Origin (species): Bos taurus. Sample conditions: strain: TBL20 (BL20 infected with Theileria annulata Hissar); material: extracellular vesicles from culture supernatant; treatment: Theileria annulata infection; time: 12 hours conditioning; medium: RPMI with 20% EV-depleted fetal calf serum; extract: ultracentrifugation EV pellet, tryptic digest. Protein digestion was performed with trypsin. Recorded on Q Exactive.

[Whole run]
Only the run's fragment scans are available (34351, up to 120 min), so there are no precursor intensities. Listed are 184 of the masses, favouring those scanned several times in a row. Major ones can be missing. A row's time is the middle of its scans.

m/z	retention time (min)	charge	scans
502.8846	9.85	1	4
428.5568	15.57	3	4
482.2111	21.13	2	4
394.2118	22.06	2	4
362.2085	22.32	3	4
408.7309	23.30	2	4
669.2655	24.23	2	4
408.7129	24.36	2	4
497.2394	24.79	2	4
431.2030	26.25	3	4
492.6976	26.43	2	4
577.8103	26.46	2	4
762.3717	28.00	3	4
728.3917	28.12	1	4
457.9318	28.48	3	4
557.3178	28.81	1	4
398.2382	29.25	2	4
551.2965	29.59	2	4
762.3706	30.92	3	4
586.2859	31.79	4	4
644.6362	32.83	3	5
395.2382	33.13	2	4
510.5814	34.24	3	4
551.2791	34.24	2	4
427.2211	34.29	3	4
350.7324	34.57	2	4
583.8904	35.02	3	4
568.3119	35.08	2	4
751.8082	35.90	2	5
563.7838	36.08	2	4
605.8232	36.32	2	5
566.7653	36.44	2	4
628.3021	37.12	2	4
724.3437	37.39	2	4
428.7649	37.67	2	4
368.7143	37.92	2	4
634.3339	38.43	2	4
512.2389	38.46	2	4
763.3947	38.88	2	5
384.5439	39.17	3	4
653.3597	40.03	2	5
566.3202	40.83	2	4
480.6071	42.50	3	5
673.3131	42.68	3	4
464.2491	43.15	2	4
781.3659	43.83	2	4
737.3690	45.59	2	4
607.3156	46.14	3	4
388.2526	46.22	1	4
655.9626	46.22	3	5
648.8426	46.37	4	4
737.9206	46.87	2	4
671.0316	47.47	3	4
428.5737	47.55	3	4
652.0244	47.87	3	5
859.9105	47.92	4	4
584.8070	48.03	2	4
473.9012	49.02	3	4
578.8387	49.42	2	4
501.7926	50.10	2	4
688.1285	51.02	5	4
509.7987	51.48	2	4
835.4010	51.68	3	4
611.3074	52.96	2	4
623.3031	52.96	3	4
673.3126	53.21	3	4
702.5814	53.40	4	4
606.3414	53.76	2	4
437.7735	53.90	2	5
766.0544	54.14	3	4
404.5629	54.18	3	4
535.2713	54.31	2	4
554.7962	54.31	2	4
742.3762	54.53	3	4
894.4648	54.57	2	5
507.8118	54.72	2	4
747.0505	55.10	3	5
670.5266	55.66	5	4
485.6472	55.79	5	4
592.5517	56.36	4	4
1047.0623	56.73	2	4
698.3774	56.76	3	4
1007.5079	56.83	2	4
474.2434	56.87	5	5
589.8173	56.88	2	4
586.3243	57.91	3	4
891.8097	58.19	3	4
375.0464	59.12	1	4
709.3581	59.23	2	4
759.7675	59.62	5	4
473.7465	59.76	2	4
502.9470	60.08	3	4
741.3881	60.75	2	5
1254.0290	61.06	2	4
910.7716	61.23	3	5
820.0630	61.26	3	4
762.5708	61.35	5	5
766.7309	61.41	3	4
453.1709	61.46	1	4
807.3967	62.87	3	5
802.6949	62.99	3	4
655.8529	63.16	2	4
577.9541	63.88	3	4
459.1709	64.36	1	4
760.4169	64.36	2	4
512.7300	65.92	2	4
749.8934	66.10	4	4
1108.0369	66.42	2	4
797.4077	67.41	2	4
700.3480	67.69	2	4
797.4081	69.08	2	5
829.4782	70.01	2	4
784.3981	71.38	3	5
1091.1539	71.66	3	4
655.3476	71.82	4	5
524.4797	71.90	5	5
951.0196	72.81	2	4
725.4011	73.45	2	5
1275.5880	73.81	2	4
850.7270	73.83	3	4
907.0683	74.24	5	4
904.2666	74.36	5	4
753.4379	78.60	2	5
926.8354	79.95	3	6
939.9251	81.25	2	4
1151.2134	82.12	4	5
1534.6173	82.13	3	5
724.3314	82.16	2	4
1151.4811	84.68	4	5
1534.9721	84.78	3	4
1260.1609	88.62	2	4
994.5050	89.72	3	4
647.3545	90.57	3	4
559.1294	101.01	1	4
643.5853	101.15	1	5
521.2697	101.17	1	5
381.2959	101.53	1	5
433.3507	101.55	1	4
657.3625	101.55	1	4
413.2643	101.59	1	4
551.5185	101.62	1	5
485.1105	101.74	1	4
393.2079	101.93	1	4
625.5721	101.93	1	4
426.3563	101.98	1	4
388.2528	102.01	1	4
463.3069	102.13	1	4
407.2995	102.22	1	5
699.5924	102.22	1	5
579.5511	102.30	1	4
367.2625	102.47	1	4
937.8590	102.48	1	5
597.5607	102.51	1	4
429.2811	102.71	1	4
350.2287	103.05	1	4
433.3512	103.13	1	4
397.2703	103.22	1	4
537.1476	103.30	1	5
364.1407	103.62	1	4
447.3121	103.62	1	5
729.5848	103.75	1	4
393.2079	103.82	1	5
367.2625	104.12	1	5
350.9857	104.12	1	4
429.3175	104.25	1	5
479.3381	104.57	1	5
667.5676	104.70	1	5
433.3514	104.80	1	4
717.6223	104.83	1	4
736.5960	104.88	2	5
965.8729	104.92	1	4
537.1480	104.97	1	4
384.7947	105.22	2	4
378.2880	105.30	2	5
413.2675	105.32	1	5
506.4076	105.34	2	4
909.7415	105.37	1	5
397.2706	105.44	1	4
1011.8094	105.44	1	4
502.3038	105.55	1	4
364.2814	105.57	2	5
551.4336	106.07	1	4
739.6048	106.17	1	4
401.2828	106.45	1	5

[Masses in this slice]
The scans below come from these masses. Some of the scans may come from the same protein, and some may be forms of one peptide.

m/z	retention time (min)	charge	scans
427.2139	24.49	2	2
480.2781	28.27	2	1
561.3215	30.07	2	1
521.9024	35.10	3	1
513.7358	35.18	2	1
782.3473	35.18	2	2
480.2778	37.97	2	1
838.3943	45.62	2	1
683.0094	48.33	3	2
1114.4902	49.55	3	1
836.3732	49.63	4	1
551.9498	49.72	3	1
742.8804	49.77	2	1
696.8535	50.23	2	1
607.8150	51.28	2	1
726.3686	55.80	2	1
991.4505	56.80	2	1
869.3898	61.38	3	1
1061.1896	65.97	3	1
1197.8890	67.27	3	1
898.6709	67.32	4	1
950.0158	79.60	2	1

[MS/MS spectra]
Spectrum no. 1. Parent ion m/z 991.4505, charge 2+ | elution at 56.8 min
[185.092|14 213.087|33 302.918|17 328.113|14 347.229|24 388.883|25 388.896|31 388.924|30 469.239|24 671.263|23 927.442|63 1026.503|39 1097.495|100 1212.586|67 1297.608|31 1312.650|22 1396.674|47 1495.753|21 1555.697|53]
Sequence: DPDQNTVWVSSQDYSLK - probable, 90%
Assigned peaks:
- 185.092: a2
- 213.087: b2
- 328.113: b3
- 347.229: y3
- 671.263: b6
- 927.442: y8
- 1026.503: y9
- 1212.586: y10
Probably mixed in: TVTNAVVTVPAYFNDSQR [z=2] - y9 1097.495, y11 1297.608, y12 1396.674, y13 1495.753

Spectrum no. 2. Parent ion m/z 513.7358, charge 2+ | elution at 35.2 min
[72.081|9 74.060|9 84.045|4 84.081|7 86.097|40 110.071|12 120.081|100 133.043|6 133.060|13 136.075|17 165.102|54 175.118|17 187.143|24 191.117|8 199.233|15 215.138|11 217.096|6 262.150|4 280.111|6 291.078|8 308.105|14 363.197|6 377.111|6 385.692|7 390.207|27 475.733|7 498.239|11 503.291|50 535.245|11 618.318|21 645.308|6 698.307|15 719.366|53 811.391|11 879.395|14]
Sequence: FC[+57.0215]TDLGASR - secure, 99%
Assigned peaks:
- 74.060: imm(T)
- 86.097: imm(L/I)
- 120.081: imm(F)
- 133.043: imm(C(cam))
- 175.118: y1
- 262.150: y2
- 280.111: a2
- 308.105: b2
- 377.111: int C[+57.0215]TD
- 390.207: y4
- 503.291: y5
- 618.318: y6
- 719.366: y7
- 879.395: y8

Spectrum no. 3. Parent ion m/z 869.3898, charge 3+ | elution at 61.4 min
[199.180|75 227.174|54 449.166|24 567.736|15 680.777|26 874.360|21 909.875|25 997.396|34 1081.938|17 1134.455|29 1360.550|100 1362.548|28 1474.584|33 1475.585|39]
Sequence: ILFADDIAC[+57.0215]INPEHC[+57.0215]MQVC[+57.0215]GSR - probable, 90%
Assigned peaks:
- 199.180: a2
- 227.174: b2
- 449.166: int FADD
- 567.736: y9++
- 680.777: y11++
- 874.360: y14++
- 909.875: y15++
- 997.396: y8
- 1134.455: y9
- 1360.550: y11
- 1474.584: y12
- 1475.585: y12 iso1

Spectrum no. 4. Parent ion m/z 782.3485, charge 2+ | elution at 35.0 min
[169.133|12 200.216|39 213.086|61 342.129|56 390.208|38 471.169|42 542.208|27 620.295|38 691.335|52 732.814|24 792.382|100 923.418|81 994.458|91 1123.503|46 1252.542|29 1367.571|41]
Sequence: VPDEEAMTATEGASR - secure, 99%
Assigned peaks:
- 169.133: a2
- 213.086: int PD
- 342.129: int PDE
- 390.208: y4
- 471.169: int PDEE
- 542.208: int PDEEA
- 620.295: y6
- 691.335: y7
- 732.814: y14++
- 792.382: y8
- 923.418: y9
- 994.458: y10
- 1123.503: y11
- 1252.542: y12
- 1367.571: y13

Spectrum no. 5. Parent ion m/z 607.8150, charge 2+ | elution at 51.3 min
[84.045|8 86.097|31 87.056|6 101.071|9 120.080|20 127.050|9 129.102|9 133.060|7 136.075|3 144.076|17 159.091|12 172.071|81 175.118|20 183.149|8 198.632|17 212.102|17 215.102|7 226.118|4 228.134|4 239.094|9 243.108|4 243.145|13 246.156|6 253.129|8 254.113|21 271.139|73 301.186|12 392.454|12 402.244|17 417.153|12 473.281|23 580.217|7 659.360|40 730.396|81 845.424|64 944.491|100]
Sequence: NGVVDAWAGVAR - secure, 99%
Assigned peaks:
- 87.056: a1
- 144.076: a2
- 159.091: imm(W)
- 172.071: b2
- 175.118: y1
- 215.102: int VD
- 228.134: int AGV
- 243.145: a3
- 246.156: y2
- 253.129: b3-H2O
- 254.113: b3-NH3
- 271.139: b3
- 402.244: y4
- 473.281: y5
- 659.360: y6
- 730.396: y7
- 845.424: y8
- 944.491: y9

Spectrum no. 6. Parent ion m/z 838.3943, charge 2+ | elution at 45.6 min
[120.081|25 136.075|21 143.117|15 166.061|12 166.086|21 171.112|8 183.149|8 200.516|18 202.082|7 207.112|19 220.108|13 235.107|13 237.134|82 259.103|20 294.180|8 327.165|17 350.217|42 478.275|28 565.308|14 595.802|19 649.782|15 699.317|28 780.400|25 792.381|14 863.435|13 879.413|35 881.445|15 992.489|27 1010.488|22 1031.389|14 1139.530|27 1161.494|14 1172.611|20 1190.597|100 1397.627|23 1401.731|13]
Sequence: VHIQSSQTEESNGLF - secure, 99%
Assigned peaks:
- 120.081: imm(F)
- 143.117: int GL-CO
- 166.086: y1
- 171.112: int GL
- 202.082: int SN
- 237.134: b2
- 259.103: int SNG
- 350.217: b3
- 478.275: b4
- 565.308: b5
- 699.317: b13++
- 780.400: b7
- 863.435: b8-H2O
- 881.445: b8
- 1010.488: b9
- 1139.530: b10
- 1397.627: b13

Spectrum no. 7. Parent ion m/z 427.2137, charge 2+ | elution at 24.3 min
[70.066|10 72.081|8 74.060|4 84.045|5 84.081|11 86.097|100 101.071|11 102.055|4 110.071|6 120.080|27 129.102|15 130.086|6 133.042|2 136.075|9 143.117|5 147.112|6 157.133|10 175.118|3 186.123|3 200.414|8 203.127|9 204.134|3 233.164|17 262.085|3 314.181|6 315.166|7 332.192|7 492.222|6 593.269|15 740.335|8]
Sequence: IFTC[+57.0215]QGK - secure, 99%
Assigned peaks:
- 74.060: imm(T)
- 84.045: imm(Q-NH3)
- 84.081: imm(K-NH3)
- 86.097: imm(L/I)
- 101.071: imm(Q)
- 120.080: imm(F)
- 129.102: y1-H2O
- 130.086: y1-NH3
- 133.042: imm(C(cam))
- 147.112: y1
- 186.123: y2-H2O
- 204.134: y2
- 233.164: a2
- 262.085: int TC[+57.0215]
- 314.181: y3-H2O
- 315.166: y3-NH3
- 332.192: y3
- 492.222: y4
- 593.269: y5
- 740.335: y6

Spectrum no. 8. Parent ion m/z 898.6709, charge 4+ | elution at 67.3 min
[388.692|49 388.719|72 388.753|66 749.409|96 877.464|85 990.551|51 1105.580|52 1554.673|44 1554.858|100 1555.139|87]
Sequence: VSPAAPESQEGSSLTLNC[+57.0215]EAESNQDLQFQWLR - uncertain, 60%; something unlisted - uncertain, 40%
Assigned peaks:
- 749.409: y5
- 877.464: y6
- 990.551: y7
- 1105.580: y8

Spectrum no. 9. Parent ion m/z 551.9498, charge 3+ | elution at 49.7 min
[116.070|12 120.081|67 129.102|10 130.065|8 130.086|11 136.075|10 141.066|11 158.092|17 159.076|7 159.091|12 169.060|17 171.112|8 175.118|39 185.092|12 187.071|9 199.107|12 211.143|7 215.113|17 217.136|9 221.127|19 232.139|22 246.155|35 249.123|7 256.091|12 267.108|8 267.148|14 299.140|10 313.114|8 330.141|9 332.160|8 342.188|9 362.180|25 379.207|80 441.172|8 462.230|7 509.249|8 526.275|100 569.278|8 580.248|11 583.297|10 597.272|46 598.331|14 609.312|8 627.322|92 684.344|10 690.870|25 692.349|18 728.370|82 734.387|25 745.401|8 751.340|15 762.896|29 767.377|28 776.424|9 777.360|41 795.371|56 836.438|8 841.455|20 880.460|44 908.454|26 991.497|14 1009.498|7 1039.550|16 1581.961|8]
Sequence: EGSGQRPTLTTFFGR - secure, 99%
Assigned peaks:
- 120.081: imm(F)
- 158.092: y1-NH3
- 159.076: a2
- 169.060: b2-H2O
- 171.112: int PT-CO
- 175.118: y1
- 187.071: b2
- 199.107: int PT
- 215.113: y2-NH3
- 221.127: int TF-CO
- 232.139: y2
- 249.123: int TF
- 256.091: b3-H2O
- 299.140: b6-H2O++
- 313.114: b4-H2O
- 330.141: int GSGQ
- 342.188: int GQR
- 362.180: y3-NH3
- 379.207: y3
- 441.172: b5-H2O
- 509.249: y4-NH3
- 526.275: y4
- 597.272: b6-H2O
- 598.331: y10++
- 609.312: y5-H2O
- 627.322: y5
- 690.870: y12++
- 728.370: y6
- 734.387: y13++
- 762.896: y14++
- 795.371: b8-H2O
- 841.455: y7
- 908.454: b9-H2O
- 1009.498: b10-H2O
- 1039.550: y9

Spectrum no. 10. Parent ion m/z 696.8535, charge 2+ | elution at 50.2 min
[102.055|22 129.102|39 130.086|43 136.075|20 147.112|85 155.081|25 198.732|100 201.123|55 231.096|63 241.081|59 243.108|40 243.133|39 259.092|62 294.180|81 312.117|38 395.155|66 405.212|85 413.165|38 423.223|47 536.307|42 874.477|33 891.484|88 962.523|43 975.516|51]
Sequence: EEATANQLIEFK - secure, 99%
Assigned peaks:
- 102.055: a1
- 129.102: y1-H2O
- 130.086: y1-NH3
- 147.112: y1
- 231.096: a2
- 241.081: b2-H2O
- 243.108: int NQ
- 243.133: int IE
- 259.092: b2
- 294.180: y2
- 312.117: b3-H2O
- 405.212: y3-H2O
- 413.165: b4-H2O
- 423.223: y3
- 536.307: y4
- 891.484: y7
- 962.523: y8

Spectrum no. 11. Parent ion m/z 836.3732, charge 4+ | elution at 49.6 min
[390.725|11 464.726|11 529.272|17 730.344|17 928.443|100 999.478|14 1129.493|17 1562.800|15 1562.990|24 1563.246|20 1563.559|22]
Sequence: AGPASSLTGEEEPLVC[+57.0215]NEDEGAEAPTSNGPEAR with an M+1 precursor - uncertain, 60%; something unlisted - uncertain, 40%
Assigned peaks:
- 464.726: y9++
- 529.272: y5
- 730.344: y7
- 928.443: y9
- 999.478: y10
- 1129.493: b12

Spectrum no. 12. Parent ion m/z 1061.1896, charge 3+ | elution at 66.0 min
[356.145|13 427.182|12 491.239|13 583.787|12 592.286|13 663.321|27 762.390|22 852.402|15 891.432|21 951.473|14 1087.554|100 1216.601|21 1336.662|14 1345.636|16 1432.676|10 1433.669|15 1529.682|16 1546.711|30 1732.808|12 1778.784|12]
Sequence: APEEPSIQVNTLGISVNSEEPVEVATC[+57.0215]VGR - secure, 99%
Assigned peaks:
- 356.145: int PEE
- 427.182: b4
- 491.239: y4
- 592.286: y5
- 663.321: y6
- 762.390: y7
- 852.402: b8
- 891.432: y8
- 951.473: b9
- 1087.554: y10
- 1216.601: y11
- 1336.662: b13
- 1345.636: y12
- 1432.676: y13
- 1433.669: y13 iso1
- 1529.682: y14-NH3
- 1546.711: y14
- 1732.808: y16

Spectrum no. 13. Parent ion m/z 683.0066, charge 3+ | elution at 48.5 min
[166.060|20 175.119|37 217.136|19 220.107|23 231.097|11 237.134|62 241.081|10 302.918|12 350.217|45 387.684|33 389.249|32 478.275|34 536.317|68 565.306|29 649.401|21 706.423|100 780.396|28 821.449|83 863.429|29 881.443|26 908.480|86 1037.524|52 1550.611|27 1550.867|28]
Compared with scan 6, the neutral mass is about 371.22 Da heavier. Recurring here: that scan's b2, b3, b4, b5, b7 and b8.
Sequence: VHIQSSQTEESN[+0.9840]GLFTLR - secure, 99%
Assigned peaks:
- 175.119: y1
- 231.097: int TE
- 237.134: b2
- 350.217: b3
- 389.249: y3
- 478.275: b4
- 536.317: y4
- 565.306: b5
- 649.401: y5
- 706.423: y6
- 780.396: b7
- 821.449: y7
- 863.429: b8-H2O
- 881.443: b8
- 908.480: y8
- 1037.524: y9

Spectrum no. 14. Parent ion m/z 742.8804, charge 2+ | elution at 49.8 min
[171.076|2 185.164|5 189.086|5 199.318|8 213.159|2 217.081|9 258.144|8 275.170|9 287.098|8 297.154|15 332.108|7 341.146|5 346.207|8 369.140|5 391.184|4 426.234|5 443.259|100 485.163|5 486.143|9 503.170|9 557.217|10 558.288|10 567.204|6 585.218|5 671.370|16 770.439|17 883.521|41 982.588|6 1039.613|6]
Sequence: TDDNGVLVLDPAQK - secure, 99%
Assigned peaks:
- 185.164: int VL-CO
- 189.086: a2
- 213.159: int VL
- 217.081: b2
- 258.144: y2-NH3
- 275.170: y2
- 287.098: int DNG
- 297.154: int PAQ
- 332.108: b3
- 346.207: y3
- 426.234: y4-NH3
- 443.259: y4
- 485.163: b5-H2O
- 486.143: b5-NH3
- 503.170: b5
- 558.288: y5
- 585.218: b6-NH3
- 671.370: y6
- 770.439: y7
- 883.521: y8
- 982.588: y9
- 1039.613: y10

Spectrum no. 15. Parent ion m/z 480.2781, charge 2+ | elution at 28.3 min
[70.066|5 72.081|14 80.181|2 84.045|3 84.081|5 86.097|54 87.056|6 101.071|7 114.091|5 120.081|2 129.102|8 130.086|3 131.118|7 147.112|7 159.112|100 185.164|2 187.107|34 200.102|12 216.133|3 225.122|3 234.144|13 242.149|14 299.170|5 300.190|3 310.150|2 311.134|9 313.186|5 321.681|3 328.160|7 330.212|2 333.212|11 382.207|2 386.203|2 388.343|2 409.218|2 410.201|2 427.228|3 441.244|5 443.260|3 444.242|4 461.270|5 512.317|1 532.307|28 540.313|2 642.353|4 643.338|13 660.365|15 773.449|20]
Sequence: SVLQAQVSK - secure, 99%
Assigned peaks:
- 72.081: imm(V)
- 84.045: imm(Q-NH3)
- 84.081: imm(K-NH3)
- 86.097: imm(L/I)
- 101.071: imm(Q)
- 129.102: y1-H2O
- 130.086: y1-NH3
- 147.112: y1
- 159.112: a2
- 187.107: b2
- 200.102: int QA
- 216.133: y2-H2O
- 234.144: y2
- 242.149: int LQ
- 299.170: int AQV
- 300.190: b3
- 313.186: int LQA
- 321.681: y6-H2O++
- 328.160: int QAQ
- 333.212: y3
- 386.203: int AQVS
- 427.228: int QAQV
- 441.244: int LQAQ
- 443.260: y4-H2O
- 444.242: y4-NH3
- 461.270: y4
- 532.307: y5
- 642.353: y6-H2O
- 643.338: y6-NH3
- 660.365: y6
- 773.449: y7

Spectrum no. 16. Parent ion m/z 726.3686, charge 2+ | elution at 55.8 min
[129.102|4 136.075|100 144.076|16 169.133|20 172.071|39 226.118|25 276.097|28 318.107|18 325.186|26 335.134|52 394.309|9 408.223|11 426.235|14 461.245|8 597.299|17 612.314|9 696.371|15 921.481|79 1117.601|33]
Sequence: NGYPVPQVTWYK - probable, 90%
Assigned peaks:
- 129.102: y1-H2O
- 136.075: imm(Y)
- 144.076: a2
- 172.071: b2
- 226.118: int PQ
- 318.107: b3-NH3
- 325.186: int VPQ
- 335.134: b3
- 426.235: int PQVT
- 461.245: y7++
- 597.299: y4
- 612.314: int PQVTW
- 696.371: y5
- 921.481: y7
- 1117.601: y9

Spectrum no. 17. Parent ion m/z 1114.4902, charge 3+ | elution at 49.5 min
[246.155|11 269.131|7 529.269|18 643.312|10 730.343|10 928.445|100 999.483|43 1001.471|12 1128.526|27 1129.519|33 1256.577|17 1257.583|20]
Sequence: AGPASSLTGEEEPLVC[+57.0215]NEDEGAEAPTSNGPEAR - probable, 90%
Assigned peaks:
- 246.155: y2
- 529.269: y5
- 643.312: y6
- 730.343: y7
- 928.445: y9
- 999.483: y10
- 1128.526: y11
- 1129.519: y11 iso1
- 1256.577: y13
- 1257.583: y13 iso1

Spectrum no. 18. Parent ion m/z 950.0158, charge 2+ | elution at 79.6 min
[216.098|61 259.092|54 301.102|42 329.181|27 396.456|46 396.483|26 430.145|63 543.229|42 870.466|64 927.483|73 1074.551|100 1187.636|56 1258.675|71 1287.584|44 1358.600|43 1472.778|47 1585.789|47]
Sequence: SQLVNVAIFGPPWMALR - probable, 90%
Assigned peaks:
- 216.098: b2
- 329.181: b3
- 870.466: y7
- 927.483: y8
- 1074.551: y9
- 1187.636: y10
- 1258.675: y11

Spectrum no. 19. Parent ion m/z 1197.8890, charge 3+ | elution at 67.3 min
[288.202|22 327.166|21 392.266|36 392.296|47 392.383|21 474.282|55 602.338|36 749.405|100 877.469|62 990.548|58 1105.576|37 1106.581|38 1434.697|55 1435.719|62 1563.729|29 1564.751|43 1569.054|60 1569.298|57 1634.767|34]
Sequence: VSPAAPESQEGSSLTLNC[+57.0215]EAESNQDLQFQWLR - probable, 90%
Assigned peaks:
- 288.202: y2
- 327.166: int SPAA
- 474.282: y3
- 602.338: y4
- 749.405: y5
- 877.469: y6
- 990.548: y7
- 1105.576: y8
- 1106.581: y8 iso1
- 1434.697: y11
- 1563.729: y12
- 1634.767: y13

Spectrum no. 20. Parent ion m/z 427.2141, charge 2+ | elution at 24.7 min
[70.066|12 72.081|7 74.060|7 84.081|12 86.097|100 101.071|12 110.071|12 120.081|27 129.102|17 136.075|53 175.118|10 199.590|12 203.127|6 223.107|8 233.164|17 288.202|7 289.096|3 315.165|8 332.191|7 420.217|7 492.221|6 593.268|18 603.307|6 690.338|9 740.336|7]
Same precursor as scan 7 and at about the same time. Shared peaks include scan 7's y3, y4, y5 and y6.
Sequence: IFTC[+57.0215]QGK - secure, 98%
Assigned peaks:
- 74.060: imm(T)
- 84.081: imm(K-NH3)
- 86.097: imm(L/I)
- 101.071: imm(Q)
- 120.081: imm(F)
- 129.102: y1-H2O
- 233.164: a2
- 289.096: int C[+57.0215]Q
- 315.165: y3-NH3
- 332.191: y3
- 492.221: y4
- 593.268: y5
- 740.336: y6

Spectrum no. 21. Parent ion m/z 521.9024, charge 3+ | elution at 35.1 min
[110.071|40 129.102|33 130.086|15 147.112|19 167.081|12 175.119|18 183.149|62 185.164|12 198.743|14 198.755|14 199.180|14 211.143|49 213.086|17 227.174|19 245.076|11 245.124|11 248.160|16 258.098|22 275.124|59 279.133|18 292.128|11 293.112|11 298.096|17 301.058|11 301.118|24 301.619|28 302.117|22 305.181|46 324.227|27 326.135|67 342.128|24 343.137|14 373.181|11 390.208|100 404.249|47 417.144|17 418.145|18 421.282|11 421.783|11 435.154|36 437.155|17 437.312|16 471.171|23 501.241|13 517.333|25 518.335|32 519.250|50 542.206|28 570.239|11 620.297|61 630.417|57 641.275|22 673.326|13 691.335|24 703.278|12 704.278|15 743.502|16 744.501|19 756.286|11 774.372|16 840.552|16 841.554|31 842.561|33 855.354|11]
The same neutral mass as scan 4, in a different charge state and at about the same time. The peaks in common include scan 4's y4, y6 and y7.
Sequence: VPDEEAMTATEGASR - secure, 99%
Assigned peaks:
- 175.119: y1
- 245.124: y2-NH3
- 342.128: int PDE
- 373.181: y4-NH3
- 390.208: y4
- 471.171: int PDEE
- 501.241: y5-H2O
- 519.250: y5
- 542.206: int PDEEA
- 570.239: b5
- 620.297: y6
- 641.275: b6
- 673.326: y7-H2O
- 691.335: y7
- 774.372: y8-H2O
- 855.354: b8-H2O

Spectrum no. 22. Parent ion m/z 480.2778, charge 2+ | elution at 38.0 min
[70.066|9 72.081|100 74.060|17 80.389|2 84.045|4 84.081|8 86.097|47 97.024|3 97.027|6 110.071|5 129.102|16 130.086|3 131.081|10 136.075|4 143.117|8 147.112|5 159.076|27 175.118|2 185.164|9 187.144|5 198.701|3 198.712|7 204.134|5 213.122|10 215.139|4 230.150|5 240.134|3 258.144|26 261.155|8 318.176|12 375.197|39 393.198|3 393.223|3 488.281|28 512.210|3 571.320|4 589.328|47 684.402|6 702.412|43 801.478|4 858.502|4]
Sequence: TGVLTLGGGGK - secure, 99%
Assigned peaks:
- 72.081: imm(V)
- 74.060: a1
- 84.081: imm(K-NH3)
- 86.097: imm(L/I)
- 129.102: y1-H2O
- 130.086: y1-NH3
- 131.081: a2
- 147.112: y1
- 159.076: b2
- 187.144: int LT-CO
- 204.134: y2
- 215.139: int LT
- 230.150: a3
- 240.134: b3-H2O
- 258.144: b3
- 261.155: y3
- 318.176: y4
- 375.197: y5
- 488.281: y6
- 571.320: y7-H2O
- 589.328: y7
- 684.402: y8-H2O
- 702.412: y8
- 801.478: y9
- 858.502: y10

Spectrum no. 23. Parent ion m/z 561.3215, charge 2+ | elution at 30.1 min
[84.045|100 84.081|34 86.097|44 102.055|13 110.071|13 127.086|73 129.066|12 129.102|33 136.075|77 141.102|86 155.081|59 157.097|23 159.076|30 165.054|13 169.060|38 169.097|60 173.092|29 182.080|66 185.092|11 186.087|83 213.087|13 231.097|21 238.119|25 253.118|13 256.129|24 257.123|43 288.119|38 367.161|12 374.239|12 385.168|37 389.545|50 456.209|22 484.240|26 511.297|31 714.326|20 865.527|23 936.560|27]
Sequence: GQALQLHNLK - probable, 90%
Assigned peaks:
- 84.045: imm(Q-NH3)
- 84.081: imm(K-NH3)
- 86.097: imm(L/I)
- 110.071: imm(H)
- 129.102: y1-H2O
- 169.060: b2-NH3
- 186.087: b2
- 257.123: b3
- 374.239: y3
- 511.297: y4
- 865.527: y7
- 936.560: y8

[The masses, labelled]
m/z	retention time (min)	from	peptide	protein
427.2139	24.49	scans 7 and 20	IFTC[+57.0215]QGK	MCAM
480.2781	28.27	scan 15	SVLQAQVSK	MCAM
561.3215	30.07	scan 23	GQALQLHNLK	MCAM
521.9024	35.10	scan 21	VPDEEAMTATEGASR	SPN
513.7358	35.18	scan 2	FC[+57.0215]TDLGASR	LY9
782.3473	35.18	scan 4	VPDEEAMTATEGASR	SPN
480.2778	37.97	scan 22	TGVLTLGGGGK	SPN
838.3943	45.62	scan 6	VHIQSSQTEESNGLF	MCAM
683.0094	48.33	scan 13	VHIQSSQTEESN[+0.9840]GLFTLR	MCAM
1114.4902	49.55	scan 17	AGPASSLTGEEEPLVC[+57.0215]NEDEGAEAPTSNGPEAR	SPN
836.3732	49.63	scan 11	AGPASSLTGEEEPLVC[+57.0215]NEDEGAEAPTSNGPEAR with an M+1 precursor (uncertain)	SPN, if the peptide is right
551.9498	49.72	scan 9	EGSGQRPTLTTFFGR	SPN
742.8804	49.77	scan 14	TDDNGVLVLDPAQK	MCAM
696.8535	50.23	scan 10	EEATANQLIEFK	LY9
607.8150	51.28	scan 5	NGVVDAWAGVAR	SPN
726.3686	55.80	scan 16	NGYPVPQVTWYK	MCAM
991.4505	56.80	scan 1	DPDQNTVWVSSQDYSLK	LY9
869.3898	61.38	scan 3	ILFADDIAC[+57.0215]INPEHC[+57.0215]MQVC[+57.0215]GSR	SLC5A3
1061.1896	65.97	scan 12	APEEPSIQVNTLGISVNSEEPVEVATC[+57.0215]VGR	MCAM
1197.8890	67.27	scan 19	VSPAAPESQEGSSLTLNC[+57.0215]EAESNQDLQFQWLR	MCAM
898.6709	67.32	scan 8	VSPAAPESQEGSSLTLNC[+57.0215]EAESNQDLQFQWLR (uncertain)	MCAM, if the peptide is right
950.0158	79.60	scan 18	SQLVNVAIFGPPWMALR	MCAM

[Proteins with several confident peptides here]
- Scans 1, 2 and 10: 3 peptides of Lymphocyte antigen 9 (LY9, A0A3Q1MKN9). These scans cover residues 239-247 and 293-321 of its 638 residues.
- Scans 4, 5, 9, 17, 21 and 22: 5 peptides of SPN protein (SPN, F6RKW3). These scans cover residues 367-377, 379-405, 416-430 and 445-477 of its 482 residues. Scan 11 may belong here too.
- Scans 6, 7, 12, 13, 14, 15, 16, 18, 19, 20 and 23: 10 peptides of Cell surface glycoprotein MUC18 (MCAM, E1BHQ9). These scans cover residues 113-119, 134-175, 187-213, 298-311, 347-378, 388-397 and 419-435 of its 595 residues. Scan 8 may belong here too.